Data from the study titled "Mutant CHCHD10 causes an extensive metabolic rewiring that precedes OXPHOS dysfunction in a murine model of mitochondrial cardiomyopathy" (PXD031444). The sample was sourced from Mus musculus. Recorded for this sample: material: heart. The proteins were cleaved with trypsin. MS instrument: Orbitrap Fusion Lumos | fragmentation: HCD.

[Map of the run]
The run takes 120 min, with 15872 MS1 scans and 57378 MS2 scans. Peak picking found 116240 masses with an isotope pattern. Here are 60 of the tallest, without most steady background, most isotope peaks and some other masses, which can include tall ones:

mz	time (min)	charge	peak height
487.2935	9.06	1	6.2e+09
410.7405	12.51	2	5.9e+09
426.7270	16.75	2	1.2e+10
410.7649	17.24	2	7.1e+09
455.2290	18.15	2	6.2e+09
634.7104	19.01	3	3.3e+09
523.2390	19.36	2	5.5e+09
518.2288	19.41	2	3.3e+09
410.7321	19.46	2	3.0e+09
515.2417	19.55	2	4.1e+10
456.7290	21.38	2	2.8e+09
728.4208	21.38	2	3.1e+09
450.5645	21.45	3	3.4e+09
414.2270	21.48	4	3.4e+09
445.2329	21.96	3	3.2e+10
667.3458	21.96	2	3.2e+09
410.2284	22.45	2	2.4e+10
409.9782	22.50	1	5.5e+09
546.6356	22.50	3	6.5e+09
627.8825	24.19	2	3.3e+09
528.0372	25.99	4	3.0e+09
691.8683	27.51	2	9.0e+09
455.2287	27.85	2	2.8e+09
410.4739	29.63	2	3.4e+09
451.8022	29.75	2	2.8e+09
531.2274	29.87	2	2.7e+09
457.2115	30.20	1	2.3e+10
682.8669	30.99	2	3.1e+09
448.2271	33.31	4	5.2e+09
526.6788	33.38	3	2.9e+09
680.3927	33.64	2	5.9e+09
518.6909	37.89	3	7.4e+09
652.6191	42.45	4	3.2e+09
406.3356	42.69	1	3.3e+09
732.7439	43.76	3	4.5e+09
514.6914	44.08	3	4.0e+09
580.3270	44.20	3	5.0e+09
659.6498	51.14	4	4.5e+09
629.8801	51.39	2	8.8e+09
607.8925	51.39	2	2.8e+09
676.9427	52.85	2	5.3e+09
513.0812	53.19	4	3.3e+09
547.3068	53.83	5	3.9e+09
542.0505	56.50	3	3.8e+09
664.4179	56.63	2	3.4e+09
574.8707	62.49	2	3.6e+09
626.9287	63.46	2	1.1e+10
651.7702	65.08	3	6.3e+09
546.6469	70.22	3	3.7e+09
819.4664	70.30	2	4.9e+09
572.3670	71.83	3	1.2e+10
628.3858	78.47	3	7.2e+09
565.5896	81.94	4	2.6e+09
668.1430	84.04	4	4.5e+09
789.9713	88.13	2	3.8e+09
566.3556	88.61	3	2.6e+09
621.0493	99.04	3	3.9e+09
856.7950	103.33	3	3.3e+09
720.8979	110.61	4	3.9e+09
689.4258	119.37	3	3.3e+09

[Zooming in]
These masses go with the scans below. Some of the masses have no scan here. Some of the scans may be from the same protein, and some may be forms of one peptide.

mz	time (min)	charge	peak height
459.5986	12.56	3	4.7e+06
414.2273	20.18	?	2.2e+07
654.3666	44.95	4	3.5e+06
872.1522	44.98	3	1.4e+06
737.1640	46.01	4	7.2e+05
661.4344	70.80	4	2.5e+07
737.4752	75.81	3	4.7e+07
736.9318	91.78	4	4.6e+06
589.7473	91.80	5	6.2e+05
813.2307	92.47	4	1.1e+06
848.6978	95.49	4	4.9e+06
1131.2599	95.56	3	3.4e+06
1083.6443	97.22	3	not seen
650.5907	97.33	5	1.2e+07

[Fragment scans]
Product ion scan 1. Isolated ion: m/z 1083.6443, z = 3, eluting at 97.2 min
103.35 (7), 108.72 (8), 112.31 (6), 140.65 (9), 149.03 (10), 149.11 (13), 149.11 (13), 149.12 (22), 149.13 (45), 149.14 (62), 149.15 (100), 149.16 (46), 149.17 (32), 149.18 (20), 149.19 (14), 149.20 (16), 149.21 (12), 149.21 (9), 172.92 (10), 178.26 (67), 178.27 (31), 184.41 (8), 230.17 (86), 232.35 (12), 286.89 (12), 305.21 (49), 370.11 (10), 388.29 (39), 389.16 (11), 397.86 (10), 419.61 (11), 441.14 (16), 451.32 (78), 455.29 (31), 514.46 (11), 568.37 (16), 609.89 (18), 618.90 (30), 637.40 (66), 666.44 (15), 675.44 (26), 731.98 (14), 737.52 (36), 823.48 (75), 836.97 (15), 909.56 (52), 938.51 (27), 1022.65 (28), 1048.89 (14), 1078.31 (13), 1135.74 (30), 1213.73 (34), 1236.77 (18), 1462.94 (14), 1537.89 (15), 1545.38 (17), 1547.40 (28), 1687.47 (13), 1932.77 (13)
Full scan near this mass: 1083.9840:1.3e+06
Match: (tmtpro)-K(tmtpro)GDILTLLNSTNK(tmtpro)DWWK(tmtpro)
Match confidence: 99%
From: Spectrin alpha chain, non-erythrocytic 1 (Sptan1, P16546)
Fragment annotation:
103.35 7 ?
108.72 8 ?
112.31 6 ?
140.65 9 ?
149.03 10 ?
149.11 13 ?
149.11 13 ?
149.12 22 ?
149.13 45 ?
149.14 62 ?
149.15 100 ?
149.16 46 ?
149.17 32 ?
149.18 20 ?
149.19 14 ?
149.20 16 ?
149.21 12 ?
149.21 9 ?
172.92 10 ?
178.26 67 ?
178.27 31 ?
184.41 8 ?
230.17 86 ?
232.35 12 ?
286.89 12 ?
305.21 49 intact tag
370.11 10 ?
388.29 39 ?
389.16 11 ?
397.86 10 ?
419.61 11 ?
441.14 16 ?
451.32 78 y1
455.29 31 b3^2+
514.46 11 ?
568.37 16 b5^2+
609.89 18 b6-18^2+
618.90 30 b6^2+
637.40 66 y2
666.44 15 b7-18^2+
675.44 26 b7^2+
731.98 14 b8^2+
737.52 36 b1
823.48 75 y3
836.97 15 y8^2+
909.56 52 b3
938.51 27 y4
1022.65 28 b4
1048.89 14 ?
1078.31 13 ?
1135.74 30 b5
1213.73 34 b14^2+
1236.77 18 b6
1462.94 14 b8
1537.89 15 ?
1545.38 17 ?
1547.40 28 ?
1687.47 13 ?
1932.77 13 ?

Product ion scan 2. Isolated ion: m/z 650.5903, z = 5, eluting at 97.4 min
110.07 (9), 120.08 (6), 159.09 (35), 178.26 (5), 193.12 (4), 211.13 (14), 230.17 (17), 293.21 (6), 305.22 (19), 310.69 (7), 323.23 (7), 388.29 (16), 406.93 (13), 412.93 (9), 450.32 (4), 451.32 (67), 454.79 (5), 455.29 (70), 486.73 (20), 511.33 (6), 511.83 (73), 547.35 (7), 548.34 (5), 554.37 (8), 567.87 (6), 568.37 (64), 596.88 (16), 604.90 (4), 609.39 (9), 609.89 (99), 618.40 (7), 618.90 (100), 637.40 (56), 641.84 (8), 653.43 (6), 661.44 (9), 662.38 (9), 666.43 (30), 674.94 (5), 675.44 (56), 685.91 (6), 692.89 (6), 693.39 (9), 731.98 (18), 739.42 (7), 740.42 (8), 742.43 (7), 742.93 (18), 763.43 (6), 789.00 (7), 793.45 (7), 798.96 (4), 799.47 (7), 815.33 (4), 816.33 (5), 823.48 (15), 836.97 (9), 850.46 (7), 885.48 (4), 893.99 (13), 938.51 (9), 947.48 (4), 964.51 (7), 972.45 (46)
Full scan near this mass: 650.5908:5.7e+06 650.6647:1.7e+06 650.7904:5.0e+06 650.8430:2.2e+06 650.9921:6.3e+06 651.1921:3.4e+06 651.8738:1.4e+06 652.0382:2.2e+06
The same neutral mass as scan 1, at another charge and at about the same time. Recurring here: that scan's b6^2+, b7^2+, b8^2+, y1, y2, y3, y4 and y8^2+.
Match: (tmtpro)-K(tmtpro)GDILTLLNSTNK(tmtpro)DWWK(tmtpro)
Match confidence: 99%
From: Spectrin alpha chain, non-erythrocytic 1 (Sptan1, P16546)
Fragment annotation:
110.07 9 ?
120.08 6 ?
159.09 35 immonium W
178.26 5 ?
193.12 4 ?
211.13 14 ?
230.17 17 ?
293.21 6 ?
305.22 19 intact tag
310.69 7 y2-17^2+
323.23 7 ?
388.29 16 ?
406.93 13 ?
412.93 9 ?
450.32 4 ?
451.32 67 y1
454.79 5 ?
455.29 70 b3^2+
486.73 20 ?
511.33 6 ?
511.83 73 b4^2+
547.35 7 int(NK(tmtpro))
548.34 5 int(K(tmtpro)D)
554.37 8 ?
567.87 6 ?
568.37 64 b5^2+
596.88 16 ?
604.90 4 ?
609.39 9 ?
609.89 99 b6-18^2+
618.40 7 ?
618.90 100 b6^2+
637.40 56 y2
641.84 8 ?
653.43 6 ?
661.44 9 ?
662.38 9 int(NK(tmtpro)D)
666.43 30 b7-18^2+
674.94 5 ?
675.44 56 b7^2+
685.91 6 y5^2+
692.89 6 ?
693.39 9 ?
731.98 18 b8^2+
739.42 7 ?
740.42 8 ?
742.43 7 ?
742.93 18 y6^2+
763.43 6 int(TNK(tmtpro)D)
789.00 7 b9^2+
793.45 7 y7^2+
798.96 4 ?
799.47 7 ?
815.33 4 ?
816.33 5 ?
823.48 15 y3
836.97 9 y8^2+
850.46 7 ?
885.48 4 y9-17^2+
893.99 13 y9^2+
938.51 9 y4
947.48 4 ?
964.51 7 ?
972.45 46 ?

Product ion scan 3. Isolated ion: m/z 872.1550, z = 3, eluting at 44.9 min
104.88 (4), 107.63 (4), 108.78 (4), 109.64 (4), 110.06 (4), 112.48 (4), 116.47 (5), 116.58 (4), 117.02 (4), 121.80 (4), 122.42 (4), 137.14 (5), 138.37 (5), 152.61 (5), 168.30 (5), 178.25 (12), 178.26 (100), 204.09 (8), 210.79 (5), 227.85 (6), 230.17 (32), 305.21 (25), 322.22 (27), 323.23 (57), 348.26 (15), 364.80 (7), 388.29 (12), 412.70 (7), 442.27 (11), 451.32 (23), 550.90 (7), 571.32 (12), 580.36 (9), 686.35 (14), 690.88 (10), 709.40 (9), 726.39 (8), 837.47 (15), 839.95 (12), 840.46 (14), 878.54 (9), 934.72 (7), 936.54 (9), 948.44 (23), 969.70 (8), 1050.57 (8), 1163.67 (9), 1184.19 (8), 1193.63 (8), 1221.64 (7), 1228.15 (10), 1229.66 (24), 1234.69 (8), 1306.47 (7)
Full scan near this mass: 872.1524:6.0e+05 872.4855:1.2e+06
Match: (tmtpro)-HEDFDK(tmtpro)AINVQEEK(tmtpro)
Match confidence: 90%
From: Spectrin alpha chain, non-erythrocytic 1 (Sptan1, P16546)
Fragment annotation:
104.88 4 ?
107.63 4 ?
108.78 4 ?
109.64 4 ?
110.06 4 ?
112.48 4 ?
116.47 5 ?
116.58 4 ?
117.02 4 ?
121.80 4 ?
122.42 4 ?
137.14 5 ?
138.37 5 ?
152.61 5 ?
168.30 5 ?
178.25 12 ?
178.26 100 ?
204.09 8 ?
210.79 5 ?
227.85 6 ?
230.17 32 ?
305.21 25 intact tag
322.22 27 ?
323.23 57 ?
348.26 15 ?
364.80 7 ?
388.29 12 ?
412.70 7 ?
442.27 11 b1
451.32 23 y1
550.90 7 ?
571.32 12 b2
580.36 9 y2
686.35 14 b3
690.88 10 b6^2+
709.40 9 y3
726.39 8 b7^2+
837.47 15 y4
839.95 12 b9^2+
840.46 14 b9^2+ M+1
878.54 9 ?
934.72 7 ?
936.54 9 y5
948.44 23 b5
969.70 8 ?
1050.57 8 y6
1163.67 9 y7
1184.19 8 ?
1193.63 8 ?
1221.64 7 ?
1228.15 10 ?
1229.66 24 ?
1234.69 8 y8
1306.47 7 ?

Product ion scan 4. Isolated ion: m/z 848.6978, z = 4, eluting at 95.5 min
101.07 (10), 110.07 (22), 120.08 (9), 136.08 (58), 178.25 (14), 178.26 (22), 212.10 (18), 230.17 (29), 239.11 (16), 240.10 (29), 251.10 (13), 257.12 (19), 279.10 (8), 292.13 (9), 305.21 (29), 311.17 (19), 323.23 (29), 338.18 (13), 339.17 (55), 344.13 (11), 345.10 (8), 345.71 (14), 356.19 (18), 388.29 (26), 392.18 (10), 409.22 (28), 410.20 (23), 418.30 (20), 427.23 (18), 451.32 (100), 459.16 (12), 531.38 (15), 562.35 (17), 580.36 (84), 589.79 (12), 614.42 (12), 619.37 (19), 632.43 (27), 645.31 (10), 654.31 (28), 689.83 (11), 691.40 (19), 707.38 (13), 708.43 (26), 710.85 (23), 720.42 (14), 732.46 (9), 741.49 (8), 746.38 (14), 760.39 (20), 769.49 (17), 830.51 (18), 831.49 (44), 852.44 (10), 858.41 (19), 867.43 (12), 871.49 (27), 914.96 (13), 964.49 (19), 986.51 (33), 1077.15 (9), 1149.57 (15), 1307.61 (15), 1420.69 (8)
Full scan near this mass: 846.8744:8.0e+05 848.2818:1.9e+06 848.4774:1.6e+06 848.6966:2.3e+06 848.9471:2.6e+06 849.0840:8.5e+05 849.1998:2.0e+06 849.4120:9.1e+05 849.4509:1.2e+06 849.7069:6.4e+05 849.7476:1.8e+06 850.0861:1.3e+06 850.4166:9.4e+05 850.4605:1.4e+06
Match: QQVAPMDDETGK(tmtpro)ELVLALYDYQEK(tmtpro)
Match confidence: 90%
From: Spectrin alpha chain, non-erythrocytic 1 (Sptan1, P16546)
Fragment annotation:
101.07 10 a1
110.07 22 ?
120.08 9 ?
136.08 58 immonium Y
178.25 14 ?
178.26 22 ?
212.10 18 ?
230.17 29 ?
239.11 16 b2-18
240.10 29 b2-17
251.10 13 int(YD-28)
257.12 19 b2
279.10 8 int(YD)
292.13 9 int(YQ)
305.21 29 intact tag
311.17 19 ?
323.23 29 ?
338.18 13 b3-18
339.17 55 b3-17
344.13 11 int(PMD)
345.10 8 ?
345.71 14 y3-18^2+
356.19 18 b3
388.29 26 ?
392.18 10 int(LYD)
409.22 28 b4-18
410.20 23 b4-17
418.30 20 ?
427.23 18 b4
451.32 100 y1
459.16 12 int(PMDD)
531.38 15 ?
562.35 17 y2-18
580.36 84 y2
589.79 12 ?
614.42 12 ?
619.37 19 int(GK(tmtpro)E)
632.43 27 ?
645.31 10 ?
654.31 28 ?
689.83 11 ?
691.40 19 y3-17
707.38 13 ?
708.43 26 y3
710.85 23 ?
720.42 14 int(ETGK(tmtpro))
732.46 9 int(GK(tmtpro)EL)
741.49 8 ?
746.38 14 ?
760.39 20 ?
769.49 17 ?
830.51 18 ?
831.49 44 ?
852.44 10 ?
858.41 19 b13-18^2+
867.43 12 ?
871.49 27 y4
914.96 13 b14-18^2+
964.49 19 b15-18^2+
986.51 33 y5
1077.15 9 ?
1149.57 15 y6
1307.61 15 ?
1420.69 8 ?

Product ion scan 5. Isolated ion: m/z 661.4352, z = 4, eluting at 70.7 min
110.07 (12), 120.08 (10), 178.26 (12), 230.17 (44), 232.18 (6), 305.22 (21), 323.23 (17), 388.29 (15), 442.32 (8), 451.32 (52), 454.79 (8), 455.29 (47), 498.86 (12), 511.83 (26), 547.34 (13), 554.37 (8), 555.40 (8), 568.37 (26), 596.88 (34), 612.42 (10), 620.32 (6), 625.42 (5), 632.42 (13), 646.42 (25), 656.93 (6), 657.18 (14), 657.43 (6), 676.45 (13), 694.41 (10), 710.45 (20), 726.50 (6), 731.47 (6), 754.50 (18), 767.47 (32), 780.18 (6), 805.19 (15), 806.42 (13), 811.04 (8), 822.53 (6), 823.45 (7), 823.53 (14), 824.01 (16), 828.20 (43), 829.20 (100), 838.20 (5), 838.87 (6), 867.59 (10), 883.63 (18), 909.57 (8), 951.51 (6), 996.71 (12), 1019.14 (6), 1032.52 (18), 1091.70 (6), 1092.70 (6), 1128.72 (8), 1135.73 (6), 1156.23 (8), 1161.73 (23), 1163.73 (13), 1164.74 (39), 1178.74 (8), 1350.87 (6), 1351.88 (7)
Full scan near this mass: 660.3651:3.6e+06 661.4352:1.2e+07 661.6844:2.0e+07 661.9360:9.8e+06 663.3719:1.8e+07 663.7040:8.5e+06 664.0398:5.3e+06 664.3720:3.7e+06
Match: (tmtpro)-GK(tmtpro)DLIGVQNLLK(tmtpro)K(tmtpro)
Match confidence: 99%
From: Spectrin alpha chain, non-erythrocytic 1 (Sptan1, P16546)
Fragment annotation:
110.07 12 ?
120.08 10 ?
178.26 12 ?
230.17 44 ?
232.18 6 ?
305.22 21 intact tag
323.23 17 ?
388.29 15 ?
442.32 8 y2^2+
451.32 52 y1
454.79 8 ?
455.29 47 b3^2+
498.86 12 y3^2+
511.83 26 b4^2+
547.34 13 ?
554.37 8 ?
555.40 8 y4^2+
568.37 26 b5^2+
596.88 34 b6^2+
612.42 10 y5^2+
620.32 6 ?
625.42 5 ?
632.42 13 ?
646.42 25 b7^2+
656.93 6 precursor-18^4+
657.18 14 precursor-17^4+
657.43 6 precursor-17^4+ M+1
676.45 13 y6^2+
694.41 10 ?
710.45 20 b8^2+
726.50 6 ?
731.47 6 b12^3+
754.50 18 y8^2+
767.47 32 b9^2+
780.18 6 ?
805.19 15 ?
806.42 13 ?
811.04 8 y9^2+
822.53 6 ?
823.45 7 ?
823.53 14 ?
824.01 16 b10^2+
828.20 43 ?
829.20 100 ?
838.20 5 ?
838.87 6 ?
867.59 10 y10^2+
883.63 18 y2
909.57 8 b3
951.51 6 ?
996.71 12 y3
1019.14 6 ?
1032.52 18 ?
1091.70 6 ?
1092.70 6 ?
1128.72 8 ?
1135.73 6 b5
1156.23 8 ?
1161.73 23 ?
1163.73 13 ?
1164.74 39 ?
1178.74 8 ?
1350.87 6 ?
1351.88 7 ?

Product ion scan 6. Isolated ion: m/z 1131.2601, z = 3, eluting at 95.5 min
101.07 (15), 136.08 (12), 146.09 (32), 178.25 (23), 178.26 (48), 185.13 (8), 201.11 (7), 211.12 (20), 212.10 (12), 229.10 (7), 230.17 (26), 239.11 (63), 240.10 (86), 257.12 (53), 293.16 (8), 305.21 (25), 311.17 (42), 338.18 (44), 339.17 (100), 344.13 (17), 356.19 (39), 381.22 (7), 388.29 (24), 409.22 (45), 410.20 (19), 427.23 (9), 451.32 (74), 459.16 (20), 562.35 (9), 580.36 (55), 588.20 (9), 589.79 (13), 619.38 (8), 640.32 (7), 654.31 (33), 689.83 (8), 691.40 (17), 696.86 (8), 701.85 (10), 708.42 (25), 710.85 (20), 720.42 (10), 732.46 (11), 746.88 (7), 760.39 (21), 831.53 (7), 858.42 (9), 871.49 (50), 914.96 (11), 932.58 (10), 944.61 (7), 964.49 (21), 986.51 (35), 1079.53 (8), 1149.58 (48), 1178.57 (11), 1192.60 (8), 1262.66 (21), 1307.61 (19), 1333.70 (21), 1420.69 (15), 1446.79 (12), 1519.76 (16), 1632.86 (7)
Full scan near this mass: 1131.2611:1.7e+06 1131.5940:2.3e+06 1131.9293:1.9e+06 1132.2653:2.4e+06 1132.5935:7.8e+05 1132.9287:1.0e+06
The same neutral mass as scan 4, in a different charge state and at about the same time. Shared peaks include scan 4's b3, b4, y1, y2, y3, y4, y5 and y6.
Match: QQVAPMDDETGK(tmtpro)ELVLALYDYQEK(tmtpro)
Match confidence: 99%
From: Spectrin alpha chain, non-erythrocytic 1 (Sptan1, P16546)
Fragment annotation:
101.07 15 a1
136.08 12 immonium Y
146.09 32 ?
178.25 23 ?
178.26 48 ?
185.13 8 int(LA)
201.11 7 int(PM-28)
211.12 20 ?
212.10 12 ?
229.10 7 int(PM)
230.17 26 ?
239.11 63 b2-18
240.10 86 b2-17
257.12 53 b2
293.16 8 ?
305.21 25 intact tag
311.17 42 ?
338.18 44 b3-18
339.17 100 b3-17
344.13 17 int(PMD)
356.19 39 b3
381.22 7 ?
388.29 24 ?
409.22 45 b4-18
410.20 19 b4-17
427.23 9 b4
451.32 74 y1
459.16 20 int(PMDD)
562.35 9 y2-18
580.36 55 y2
588.20 9 int(PMDDE)
589.79 13 ?
619.38 8 int(GK(tmtpro)E)
640.32 7 ?
654.31 33 ?
689.83 8 ?
691.40 17 y3-17
696.86 8 ?
701.85 10 ?
708.42 25 y3
710.85 20 ?
720.42 10 int(ETGK(tmtpro))
732.46 11 int(GK(tmtpro)EL)
746.88 7 ?
760.39 21 ?
831.53 7 ?
858.42 9 b13-18^2+
871.49 50 y4
914.96 11 b14-18^2+
932.58 10 ?
944.61 7 ?
964.49 21 b15-18^2+
986.51 35 y5
1079.53 8 ?
1149.58 48 y6
1178.57 11 ?
1192.60 8 ?
1262.66 21 y7
1307.61 19 ?
1333.70 21 y8
1420.69 15 ?
1446.79 12 y9
1519.76 16 ?
1632.86 7 ?

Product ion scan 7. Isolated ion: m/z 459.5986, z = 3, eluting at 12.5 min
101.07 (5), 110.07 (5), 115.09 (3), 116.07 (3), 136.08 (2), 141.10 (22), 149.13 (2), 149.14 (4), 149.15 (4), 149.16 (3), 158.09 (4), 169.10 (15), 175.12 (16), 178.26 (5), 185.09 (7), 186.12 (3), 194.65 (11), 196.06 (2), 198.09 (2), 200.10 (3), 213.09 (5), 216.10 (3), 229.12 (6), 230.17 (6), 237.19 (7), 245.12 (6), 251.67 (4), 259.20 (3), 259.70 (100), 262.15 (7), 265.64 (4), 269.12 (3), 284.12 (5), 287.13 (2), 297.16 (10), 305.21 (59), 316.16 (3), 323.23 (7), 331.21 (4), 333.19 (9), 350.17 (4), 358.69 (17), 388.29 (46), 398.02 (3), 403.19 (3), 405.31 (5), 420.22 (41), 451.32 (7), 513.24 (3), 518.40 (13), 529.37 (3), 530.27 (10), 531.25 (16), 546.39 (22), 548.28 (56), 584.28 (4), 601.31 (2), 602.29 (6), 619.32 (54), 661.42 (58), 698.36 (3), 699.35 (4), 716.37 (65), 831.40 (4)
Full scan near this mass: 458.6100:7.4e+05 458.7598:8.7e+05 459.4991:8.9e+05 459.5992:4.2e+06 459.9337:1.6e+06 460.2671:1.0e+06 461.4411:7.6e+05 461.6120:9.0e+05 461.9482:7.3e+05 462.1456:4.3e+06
Match: (tmtpro)-KLDPAQSASR
Match confidence: 75%
Also possible: K(tmtpro)LDPAQSASR, 20%
From: Spectrin alpha chain, non-erythrocytic 1 (Sptan1, P16546)
Fragment annotation (top candidate):
101.07 5 immonium Q
110.07 5 ?
115.09 3 ?
116.07 3 ?
136.08 2 ?
141.10 22 int(PA-28)
149.13 2 ?
149.14 4 ?
149.15 4 ?
149.16 3 ?
158.09 4 y1-17
169.10 15 int(PA)
175.12 16 y1
178.26 5 ?
185.09 7 int(DP-28)
186.12 3 ?
194.65 11 ?
196.06 2 ?
198.09 2 int(QS-18)
200.10 3 int(AQ)
213.09 5 int(DP)
216.10 3 int(QS)
229.12 6 int(LD)
230.17 6 ?
237.19 7 ?
245.12 6 y2-17
251.67 4 ?
259.20 3 ?
259.70 100 ?
262.15 7 y2
265.64 4 y5-18^2+
269.12 3 int(AQS-18)
284.12 5 int(DPA)
287.13 2 int(AQS)
297.16 10 int(PAQ)
305.21 59 intact tag
316.16 3 y3-17
323.23 7 ?
331.21 4 b3^2+
333.19 9 y3
350.17 4 y7-17^2+
358.69 17 y7^2+
388.29 46 ?
398.02 3 ?
403.19 3 y4-17
405.31 5 a1
420.22 41 y4
451.32 7 ?
513.24 3 ?
518.40 13 a2
529.37 3 b2-17
530.27 10 y5-18
531.25 16 y5-17
546.39 22 b2
548.28 56 y5
584.28 4 ?
601.31 2 y6-18
602.29 6 y6-17
619.32 54 y6
661.42 58 b3
698.36 3 y7-18
699.35 4 y7-17
716.37 65 y7
831.40 4 y8

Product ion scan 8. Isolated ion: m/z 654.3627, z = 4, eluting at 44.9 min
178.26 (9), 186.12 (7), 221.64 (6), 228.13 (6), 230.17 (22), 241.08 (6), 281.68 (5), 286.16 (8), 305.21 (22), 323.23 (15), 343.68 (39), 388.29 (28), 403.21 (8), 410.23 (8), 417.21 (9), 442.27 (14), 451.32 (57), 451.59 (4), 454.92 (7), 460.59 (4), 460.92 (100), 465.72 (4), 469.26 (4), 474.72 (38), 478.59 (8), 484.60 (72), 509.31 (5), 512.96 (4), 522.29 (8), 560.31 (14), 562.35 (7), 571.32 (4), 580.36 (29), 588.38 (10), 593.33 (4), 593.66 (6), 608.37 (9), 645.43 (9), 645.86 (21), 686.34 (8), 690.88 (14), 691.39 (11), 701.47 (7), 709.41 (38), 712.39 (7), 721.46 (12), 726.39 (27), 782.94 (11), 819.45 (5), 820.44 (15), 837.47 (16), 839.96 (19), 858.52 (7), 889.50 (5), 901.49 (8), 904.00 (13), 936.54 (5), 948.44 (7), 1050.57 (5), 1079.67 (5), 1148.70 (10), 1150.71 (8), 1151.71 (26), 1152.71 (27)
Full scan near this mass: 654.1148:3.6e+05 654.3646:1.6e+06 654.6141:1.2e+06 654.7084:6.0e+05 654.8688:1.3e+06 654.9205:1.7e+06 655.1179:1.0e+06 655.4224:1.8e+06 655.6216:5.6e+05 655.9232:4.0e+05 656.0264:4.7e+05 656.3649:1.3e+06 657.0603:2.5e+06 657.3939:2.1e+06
Same neutral mass as scan 3, at another charge and at about the same time. Shared peaks include scan 3's b7^2+, b9^2+, y1, y2, y3, y4, y5 and y6.
Match: (tmtpro)-HEDFDK(tmtpro)AINVQEEK(tmtpro)
Match confidence: 99%
From: Spectrin alpha chain, non-erythrocytic 1 (Sptan1, P16546)
Fragment annotation:
178.26 9 ?
186.12 7 ?
221.64 6 b1^2+
228.13 6 int(IN)
230.17 22 ?
241.08 6 ?
281.68 5 y2-18^2+
286.16 8 b2^2+
305.21 22 intact tag
323.23 15 ?
343.68 39 b3^2+
388.29 28 ?
403.21 8 ?
410.23 8 y4-18^2+
417.21 9 b4^2+
442.27 14 b1
451.32 57 y1
451.59 4 ?
454.92 7 ?
460.59 4 ?
460.92 100 b6^3+
465.72 4 b5-18^2+
469.26 4 ?
474.72 38 b5^2+
478.59 8 ?
484.60 72 b7^3+
509.31 5 ?
512.96 4 ?
522.29 8 b8^3+
560.31 14 b9^3+
562.35 7 y2-18
571.32 4 b2
580.36 29 y2
588.38 10 ?
593.33 4 b10^3+
593.66 6 b10^3+ M+1
608.37 9 ?
645.43 9 ?
645.86 21 ?
686.34 8 b3
690.88 14 b6^2+
691.39 11 y3-18
701.47 7 ?
709.41 38 y3
712.39 7 ?
721.46 12 ?
726.39 27 b7^2+
782.94 11 b8^2+
819.45 5 y4-18
820.44 15 y4-17
837.47 16 y4
839.96 19 b9^2+
858.52 7 ?
889.50 5 b10^2+
901.49 8 ?
904.00 13 ?
936.54 5 y5
948.44 7 b5
1050.57 5 y6
1079.67 5 ?
1148.70 10 ?
1150.71 8 ?
1151.71 26 ?
1152.71 27 ?

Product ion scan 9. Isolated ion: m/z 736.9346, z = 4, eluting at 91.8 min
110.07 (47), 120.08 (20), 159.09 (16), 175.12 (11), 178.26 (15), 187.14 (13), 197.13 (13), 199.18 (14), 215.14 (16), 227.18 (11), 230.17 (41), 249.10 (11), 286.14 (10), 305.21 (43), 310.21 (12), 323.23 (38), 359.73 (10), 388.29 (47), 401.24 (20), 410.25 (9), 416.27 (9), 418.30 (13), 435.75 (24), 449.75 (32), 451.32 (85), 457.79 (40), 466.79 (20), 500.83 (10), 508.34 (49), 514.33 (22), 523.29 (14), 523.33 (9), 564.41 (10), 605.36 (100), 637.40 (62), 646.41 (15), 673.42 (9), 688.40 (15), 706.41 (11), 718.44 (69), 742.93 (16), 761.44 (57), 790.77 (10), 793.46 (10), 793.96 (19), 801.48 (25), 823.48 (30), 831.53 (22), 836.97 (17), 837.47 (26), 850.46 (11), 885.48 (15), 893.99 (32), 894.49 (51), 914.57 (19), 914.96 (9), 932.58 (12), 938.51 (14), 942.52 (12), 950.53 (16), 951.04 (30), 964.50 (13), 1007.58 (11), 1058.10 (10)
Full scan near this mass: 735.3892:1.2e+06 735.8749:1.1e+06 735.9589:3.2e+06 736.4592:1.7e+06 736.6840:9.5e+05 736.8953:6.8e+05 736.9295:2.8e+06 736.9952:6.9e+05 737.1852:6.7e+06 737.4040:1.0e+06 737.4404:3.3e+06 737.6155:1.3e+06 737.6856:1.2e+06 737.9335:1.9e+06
Relative to scan 1, the neutral mass is about 304.20 Da lighter. Recurring here: that scan's y1, y2, y3, y4 and y8^2+. Moved by the same mass, divided by the ion's charge: scan 1's b3 to 605.36, b4 to 718.44, b5 to 831.53, b5^2+ to 416.27, b6 to 932.58.
Match: K(tmtpro)GDILTLLNSTNK(tmtpro)DWWK(tmtpro)
Match confidence: 98%
From: Spectrin alpha chain, non-erythrocytic 1 (Sptan1, P16546)
Fragment annotation:
110.07 47 ?
120.08 20 ?
159.09 16 immonium W
175.12 11 ?
178.26 15 ?
187.14 13 int(LT-28)
197.13 13 int(LT-18)
199.18 14 int(IL-28)
215.14 16 int(LT)
227.18 11 int(IL)
230.17 41 ?
249.10 11 ?
286.14 10 int(GDI)
305.21 43 intact tag
310.21 12 ?
323.23 38 ?
359.73 10 b4^2+
388.29 47 ?
401.24 20 ?
410.25 9 ?
416.27 9 b5^2+
418.30 13 ?
435.75 24 ?
449.75 32 ?
451.32 85 y1
457.79 40 b6-18^2+
466.79 20 b6^2+
500.83 10 ?
508.34 49 ?
514.33 22 b7-18^2+
523.29 14 ?
523.33 9 b7^2+
564.41 10 ?
605.36 100 b3
637.40 62 y2
646.41 15 ?
673.42 9 ?
688.40 15 ?
706.41 11 ?
718.44 69 b4
742.93 16 y6^2+
761.44 57 ?
790.77 10 ?
793.46 10 y7^2+
793.96 19 y7^2+ M+1
801.48 25 ?
823.48 30 y3
831.53 22 b5
836.97 17 y8^2+
837.47 26 y8^2+ M+1
850.46 11 ?
885.48 15 y9-17^2+
893.99 32 y9^2+
894.49 51 y9^2+ M+1
914.57 19 b6-18
914.96 9 ?
932.58 12 b6
938.51 14 y4
942.52 12 ?
950.53 16 y10^2+
951.04 30 y10^2+ M+1
964.50 13 ?
1007.58 11 ?
1058.10 10 ?

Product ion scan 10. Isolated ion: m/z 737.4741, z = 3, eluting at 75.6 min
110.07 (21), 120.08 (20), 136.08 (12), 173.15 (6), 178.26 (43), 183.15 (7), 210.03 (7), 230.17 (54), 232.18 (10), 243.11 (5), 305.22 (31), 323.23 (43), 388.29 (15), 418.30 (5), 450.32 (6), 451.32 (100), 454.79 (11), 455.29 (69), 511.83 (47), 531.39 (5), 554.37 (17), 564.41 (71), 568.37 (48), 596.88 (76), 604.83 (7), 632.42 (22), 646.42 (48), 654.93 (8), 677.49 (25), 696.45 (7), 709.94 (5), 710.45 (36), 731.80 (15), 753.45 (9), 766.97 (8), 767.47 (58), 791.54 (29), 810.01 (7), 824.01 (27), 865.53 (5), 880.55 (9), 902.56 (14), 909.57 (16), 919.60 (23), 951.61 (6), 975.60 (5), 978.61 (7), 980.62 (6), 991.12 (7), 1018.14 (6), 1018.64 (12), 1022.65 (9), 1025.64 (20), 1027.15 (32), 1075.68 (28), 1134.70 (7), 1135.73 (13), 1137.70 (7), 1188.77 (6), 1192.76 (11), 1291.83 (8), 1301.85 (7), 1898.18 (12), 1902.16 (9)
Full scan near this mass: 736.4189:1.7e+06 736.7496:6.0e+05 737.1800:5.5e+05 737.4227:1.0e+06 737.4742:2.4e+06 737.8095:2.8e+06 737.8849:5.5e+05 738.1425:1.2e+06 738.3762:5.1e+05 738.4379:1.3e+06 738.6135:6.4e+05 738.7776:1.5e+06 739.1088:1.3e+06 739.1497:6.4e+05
Relative to scan 5, the neutral mass is about 432.31 Da lighter. Shared peaks include that scan's b5, b5^2+, b6^2+, b7^2+, b8^2+, b9^2+, b10^2+ and y1. Moved by the same mass: that scan's y3 to 564.41 (y2 here).
Match: (tmtpro)-GK(tmtpro)DLIGVQNLLK(tmtpro)
Match confidence: 99%
From: Spectrin alpha chain, non-erythrocytic 1 (Sptan1, P16546)
Fragment annotation:
110.07 21 ?
120.08 20 ?
136.08 12 ?
173.15 6 ?
178.26 43 ?
183.15 7 ?
210.03 7 ?
230.17 54 ?
232.18 10 ?
243.11 5 int(QN)
305.22 31 intact tag
323.23 43 ?
388.29 15 ?
418.30 5 ?
450.32 6 ?
451.32 100 y1
454.79 11 ?
455.29 69 b3^2+
511.83 47 b4^2+
531.39 5 ?
554.37 17 ?
564.41 71 y2
568.37 48 b5^2+
596.88 76 b6^2+
604.83 7 ?
632.42 22 ?
646.42 48 b7^2+
654.93 8 ?
677.49 25 y3
696.45 7 ?
709.94 5 ?
710.45 36 b8^2+
731.80 15 precursor-17^3+
753.45 9 ?
766.97 8 ?
767.47 58 b9^2+
791.54 29 y4
810.01 7 ?
824.01 27 b10^2+
865.53 5 ?
880.55 9 b11^2+
902.56 14 y5-17
909.57 16 b3
919.60 23 y5
951.61 6 ?
975.60 5 ?
978.61 7 ?
980.62 6 ?
991.12 7 ?
1018.14 6 ?
1018.64 12 ?
1022.65 9 b4
1025.64 20 ?
1027.15 32 ?
1075.68 28 y7
1134.70 7 ?
1135.73 13 b5
1137.70 7 ?
1188.77 6 y8
1192.76 11 b6
1291.83 8 b7
1301.85 7 y9
1898.18 12 ?
1902.16 9 ?

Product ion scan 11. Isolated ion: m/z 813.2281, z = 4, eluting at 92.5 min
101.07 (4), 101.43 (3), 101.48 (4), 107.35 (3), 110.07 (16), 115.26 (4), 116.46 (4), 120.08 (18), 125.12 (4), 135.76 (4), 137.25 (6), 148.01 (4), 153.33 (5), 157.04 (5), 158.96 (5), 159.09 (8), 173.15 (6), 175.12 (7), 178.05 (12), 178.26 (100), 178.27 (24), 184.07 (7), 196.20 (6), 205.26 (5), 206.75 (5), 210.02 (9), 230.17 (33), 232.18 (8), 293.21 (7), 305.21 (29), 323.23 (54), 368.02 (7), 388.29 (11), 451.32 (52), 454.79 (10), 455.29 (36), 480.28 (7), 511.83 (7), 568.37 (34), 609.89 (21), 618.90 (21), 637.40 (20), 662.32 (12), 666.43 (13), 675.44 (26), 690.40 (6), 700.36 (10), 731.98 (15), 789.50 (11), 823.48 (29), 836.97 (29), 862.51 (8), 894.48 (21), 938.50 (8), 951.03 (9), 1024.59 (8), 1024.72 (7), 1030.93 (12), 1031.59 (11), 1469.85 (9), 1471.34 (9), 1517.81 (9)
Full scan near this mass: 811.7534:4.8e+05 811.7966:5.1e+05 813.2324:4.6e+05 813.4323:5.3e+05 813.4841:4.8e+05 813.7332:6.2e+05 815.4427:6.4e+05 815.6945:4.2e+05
Relative to scan 2, the neutral mass is about 0.97 Da heavier. Recurring here: scan 2's b6^2+, b7^2+, b8^2+, y1, y2, y3, y4 and y8^2+. Moved by the same mass, divided by the ion's charge: that scan's b9^2+ to 789.50, y9^2+ to 894.48.
Match: (tmtpro)-K(tmtpro)GDILTLLN(deam)STNK(tmtpro)DWWK(tmtpro)
Match confidence: 98%
From: Spectrin alpha chain, non-erythrocytic 1 (Sptan1, P16546)
Fragment annotation:
101.07 4 ?
101.43 3 ?
101.48 4 ?
107.35 3 ?
110.07 16 ?
115.26 4 ?
116.46 4 ?
120.08 18 ?
125.12 4 ?
135.76 4 ?
137.25 6 ?
148.01 4 ?
153.33 5 ?
157.04 5 ?
158.96 5 ?
159.09 8 immonium W
173.15 6 ?
175.12 7 ?
178.05 12 ?
178.26 100 ?
178.27 24 ?
184.07 7 ?
196.20 6 ?
205.26 5 ?
206.75 5 ?
210.02 9 ?
230.17 33 ?
232.18 8 ?
293.21 7 ?
305.21 29 intact tag
323.23 54 ?
368.02 7 ?
388.29 11 ?
451.32 52 y1
454.79 10 ?
455.29 36 b3^2+
480.28 7 ?
511.83 7 b4^2+
568.37 34 b5^2+
609.89 21 b6-18^2+
618.90 21 b6^2+
637.40 20 y2
662.32 12 ?
666.43 13 b7-18^2+
675.44 26 b7^2+
690.40 6 ?
700.36 10 ?
731.98 15 b8^2+
789.50 11 b9^2+
823.48 29 y3
836.97 29 y8^2+
862.51 8 ?
894.48 21 y9^2+
938.50 8 y4
951.03 9 y10^2+
1024.59 8 ?
1024.72 7 ?
1030.93 12 ?
1031.59 11 ?
1469.85 9 ?
1471.34 9 ?
1517.81 9 ?

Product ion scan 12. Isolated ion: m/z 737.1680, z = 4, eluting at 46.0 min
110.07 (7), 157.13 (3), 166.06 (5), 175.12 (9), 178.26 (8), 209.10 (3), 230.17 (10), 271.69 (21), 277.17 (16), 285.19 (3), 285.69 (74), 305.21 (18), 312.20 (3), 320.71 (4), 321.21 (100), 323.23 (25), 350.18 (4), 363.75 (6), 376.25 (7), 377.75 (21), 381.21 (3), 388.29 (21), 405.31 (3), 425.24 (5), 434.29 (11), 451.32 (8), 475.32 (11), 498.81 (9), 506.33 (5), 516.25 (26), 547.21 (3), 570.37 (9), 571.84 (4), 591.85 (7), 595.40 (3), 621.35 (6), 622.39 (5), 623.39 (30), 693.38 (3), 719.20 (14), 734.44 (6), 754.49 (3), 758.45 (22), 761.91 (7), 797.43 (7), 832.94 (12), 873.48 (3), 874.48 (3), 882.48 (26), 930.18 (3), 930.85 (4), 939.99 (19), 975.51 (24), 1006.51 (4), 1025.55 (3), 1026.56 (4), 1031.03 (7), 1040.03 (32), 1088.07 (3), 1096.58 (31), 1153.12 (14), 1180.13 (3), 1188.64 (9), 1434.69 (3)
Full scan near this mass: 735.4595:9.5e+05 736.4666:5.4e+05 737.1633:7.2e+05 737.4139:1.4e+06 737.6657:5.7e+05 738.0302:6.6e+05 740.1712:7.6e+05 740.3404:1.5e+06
Match: K(tmtpro)HALLEADVAAHQDRIDGITIQAR
Match confidence: 90%
From: Spectrin alpha chain, non-erythrocytic 1 (Sptan1, P16546)
Fragment annotation:
110.07 7 immonium H
157.13 3 ?
166.06 5 ?
175.12 9 y1
178.26 8 ?
209.10 3 int(HA)
230.17 10 ?
271.69 21 ?
277.17 16 b2-17^2+
285.19 3 ?
285.69 74 b2^2+
305.21 18 intact tag
312.20 3 b3-18^2+
320.71 4 ?
321.21 100 b3^2+
323.23 25 ?
350.18 4 ?
363.75 6 ?
376.25 7 ?
377.75 21 b4^2+
381.21 3 ?
388.29 21 ?
405.31 3 a1
425.24 5 ?
434.29 11 b5^2+
451.32 8 ?
475.32 11 ?
498.81 9 b6^2+
506.33 5 ?
516.25 26 ?
547.21 3 ?
570.37 9 b2
571.84 4 y10^2+
591.85 7 b8^2+
595.40 3 ?
621.35 6 ?
622.39 5 ?
623.39 30 b3-18
693.38 3 y12^2+
719.20 14 ?
734.44 6 ?
754.49 3 b4
758.45 22 y7
761.91 7 y13^2+
797.43 7 y14^2+
832.94 12 y15^2+
873.48 3 y8
874.48 3 y8 M+1
882.48 26 y16^2+
930.18 3 ?
930.85 4 ?
939.99 19 y17^2+
975.51 24 y18^2+
1006.51 4 ?
1025.55 3 ?
1026.56 4 ?
1031.03 7 y19-18^2+
1040.03 32 y19^2+
1088.07 3 ?
1096.58 31 y20^2+
1153.12 14 y21^2+
1180.13 3 y22-17^2+
1188.64 9 y22^2+
1434.69 3 ?

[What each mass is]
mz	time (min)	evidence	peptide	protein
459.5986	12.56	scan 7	(tmtpro)-KLDPAQSASR (site uncertain)	Sptan1
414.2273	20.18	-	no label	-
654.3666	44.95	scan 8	(tmtpro)-HEDFDK(tmtpro)AINVQEEK(tmtpro)	Sptan1
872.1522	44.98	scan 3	(tmtpro)-HEDFDK(tmtpro)AINVQEEK(tmtpro)	Sptan1
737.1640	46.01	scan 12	K(tmtpro)HALLEADVAAHQDRIDGITIQAR	Sptan1
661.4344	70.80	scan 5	(tmtpro)-GK(tmtpro)DLIGVQNLLK(tmtpro)K(tmtpro)	Sptan1
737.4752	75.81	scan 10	(tmtpro)-GK(tmtpro)DLIGVQNLLK(tmtpro)	Sptan1
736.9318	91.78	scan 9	K(tmtpro)GDILTLLNSTNK(tmtpro)DWWK(tmtpro)	Sptan1
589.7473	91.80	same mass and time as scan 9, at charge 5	K(tmtpro)GDILTLLNSTNK(tmtpro)DWWK(tmtpro)	Sptan1
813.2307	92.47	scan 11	(tmtpro)-K(tmtpro)GDILTLLN(deam)STNK(tmtpro)DWWK(tmtpro)	Sptan1
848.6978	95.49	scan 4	QQVAPMDDETGK(tmtpro)ELVLALYDYQEK(tmtpro)	Sptan1
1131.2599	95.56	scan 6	QQVAPMDDETGK(tmtpro)ELVLALYDYQEK(tmtpro)	Sptan1
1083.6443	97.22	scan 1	(tmtpro)-K(tmtpro)GDILTLLNSTNK(tmtpro)DWWK(tmtpro)	Sptan1
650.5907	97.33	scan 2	(tmtpro)-K(tmtpro)GDILTLLNSTNK(tmtpro)DWWK(tmtpro)	Sptan1

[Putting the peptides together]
- Scans 1, 2, 3, 4, 5, 6, 7, 8, 9, 10, 11 and 12: 7 peptides of Spectrin alpha chain, non-erythrocytic 1 (Sptan1, P16546). These scans cover residues 719-742, 813-825, 958-981, 990-1006, 1023-1032 and 1487-1500 of its 2472 residues.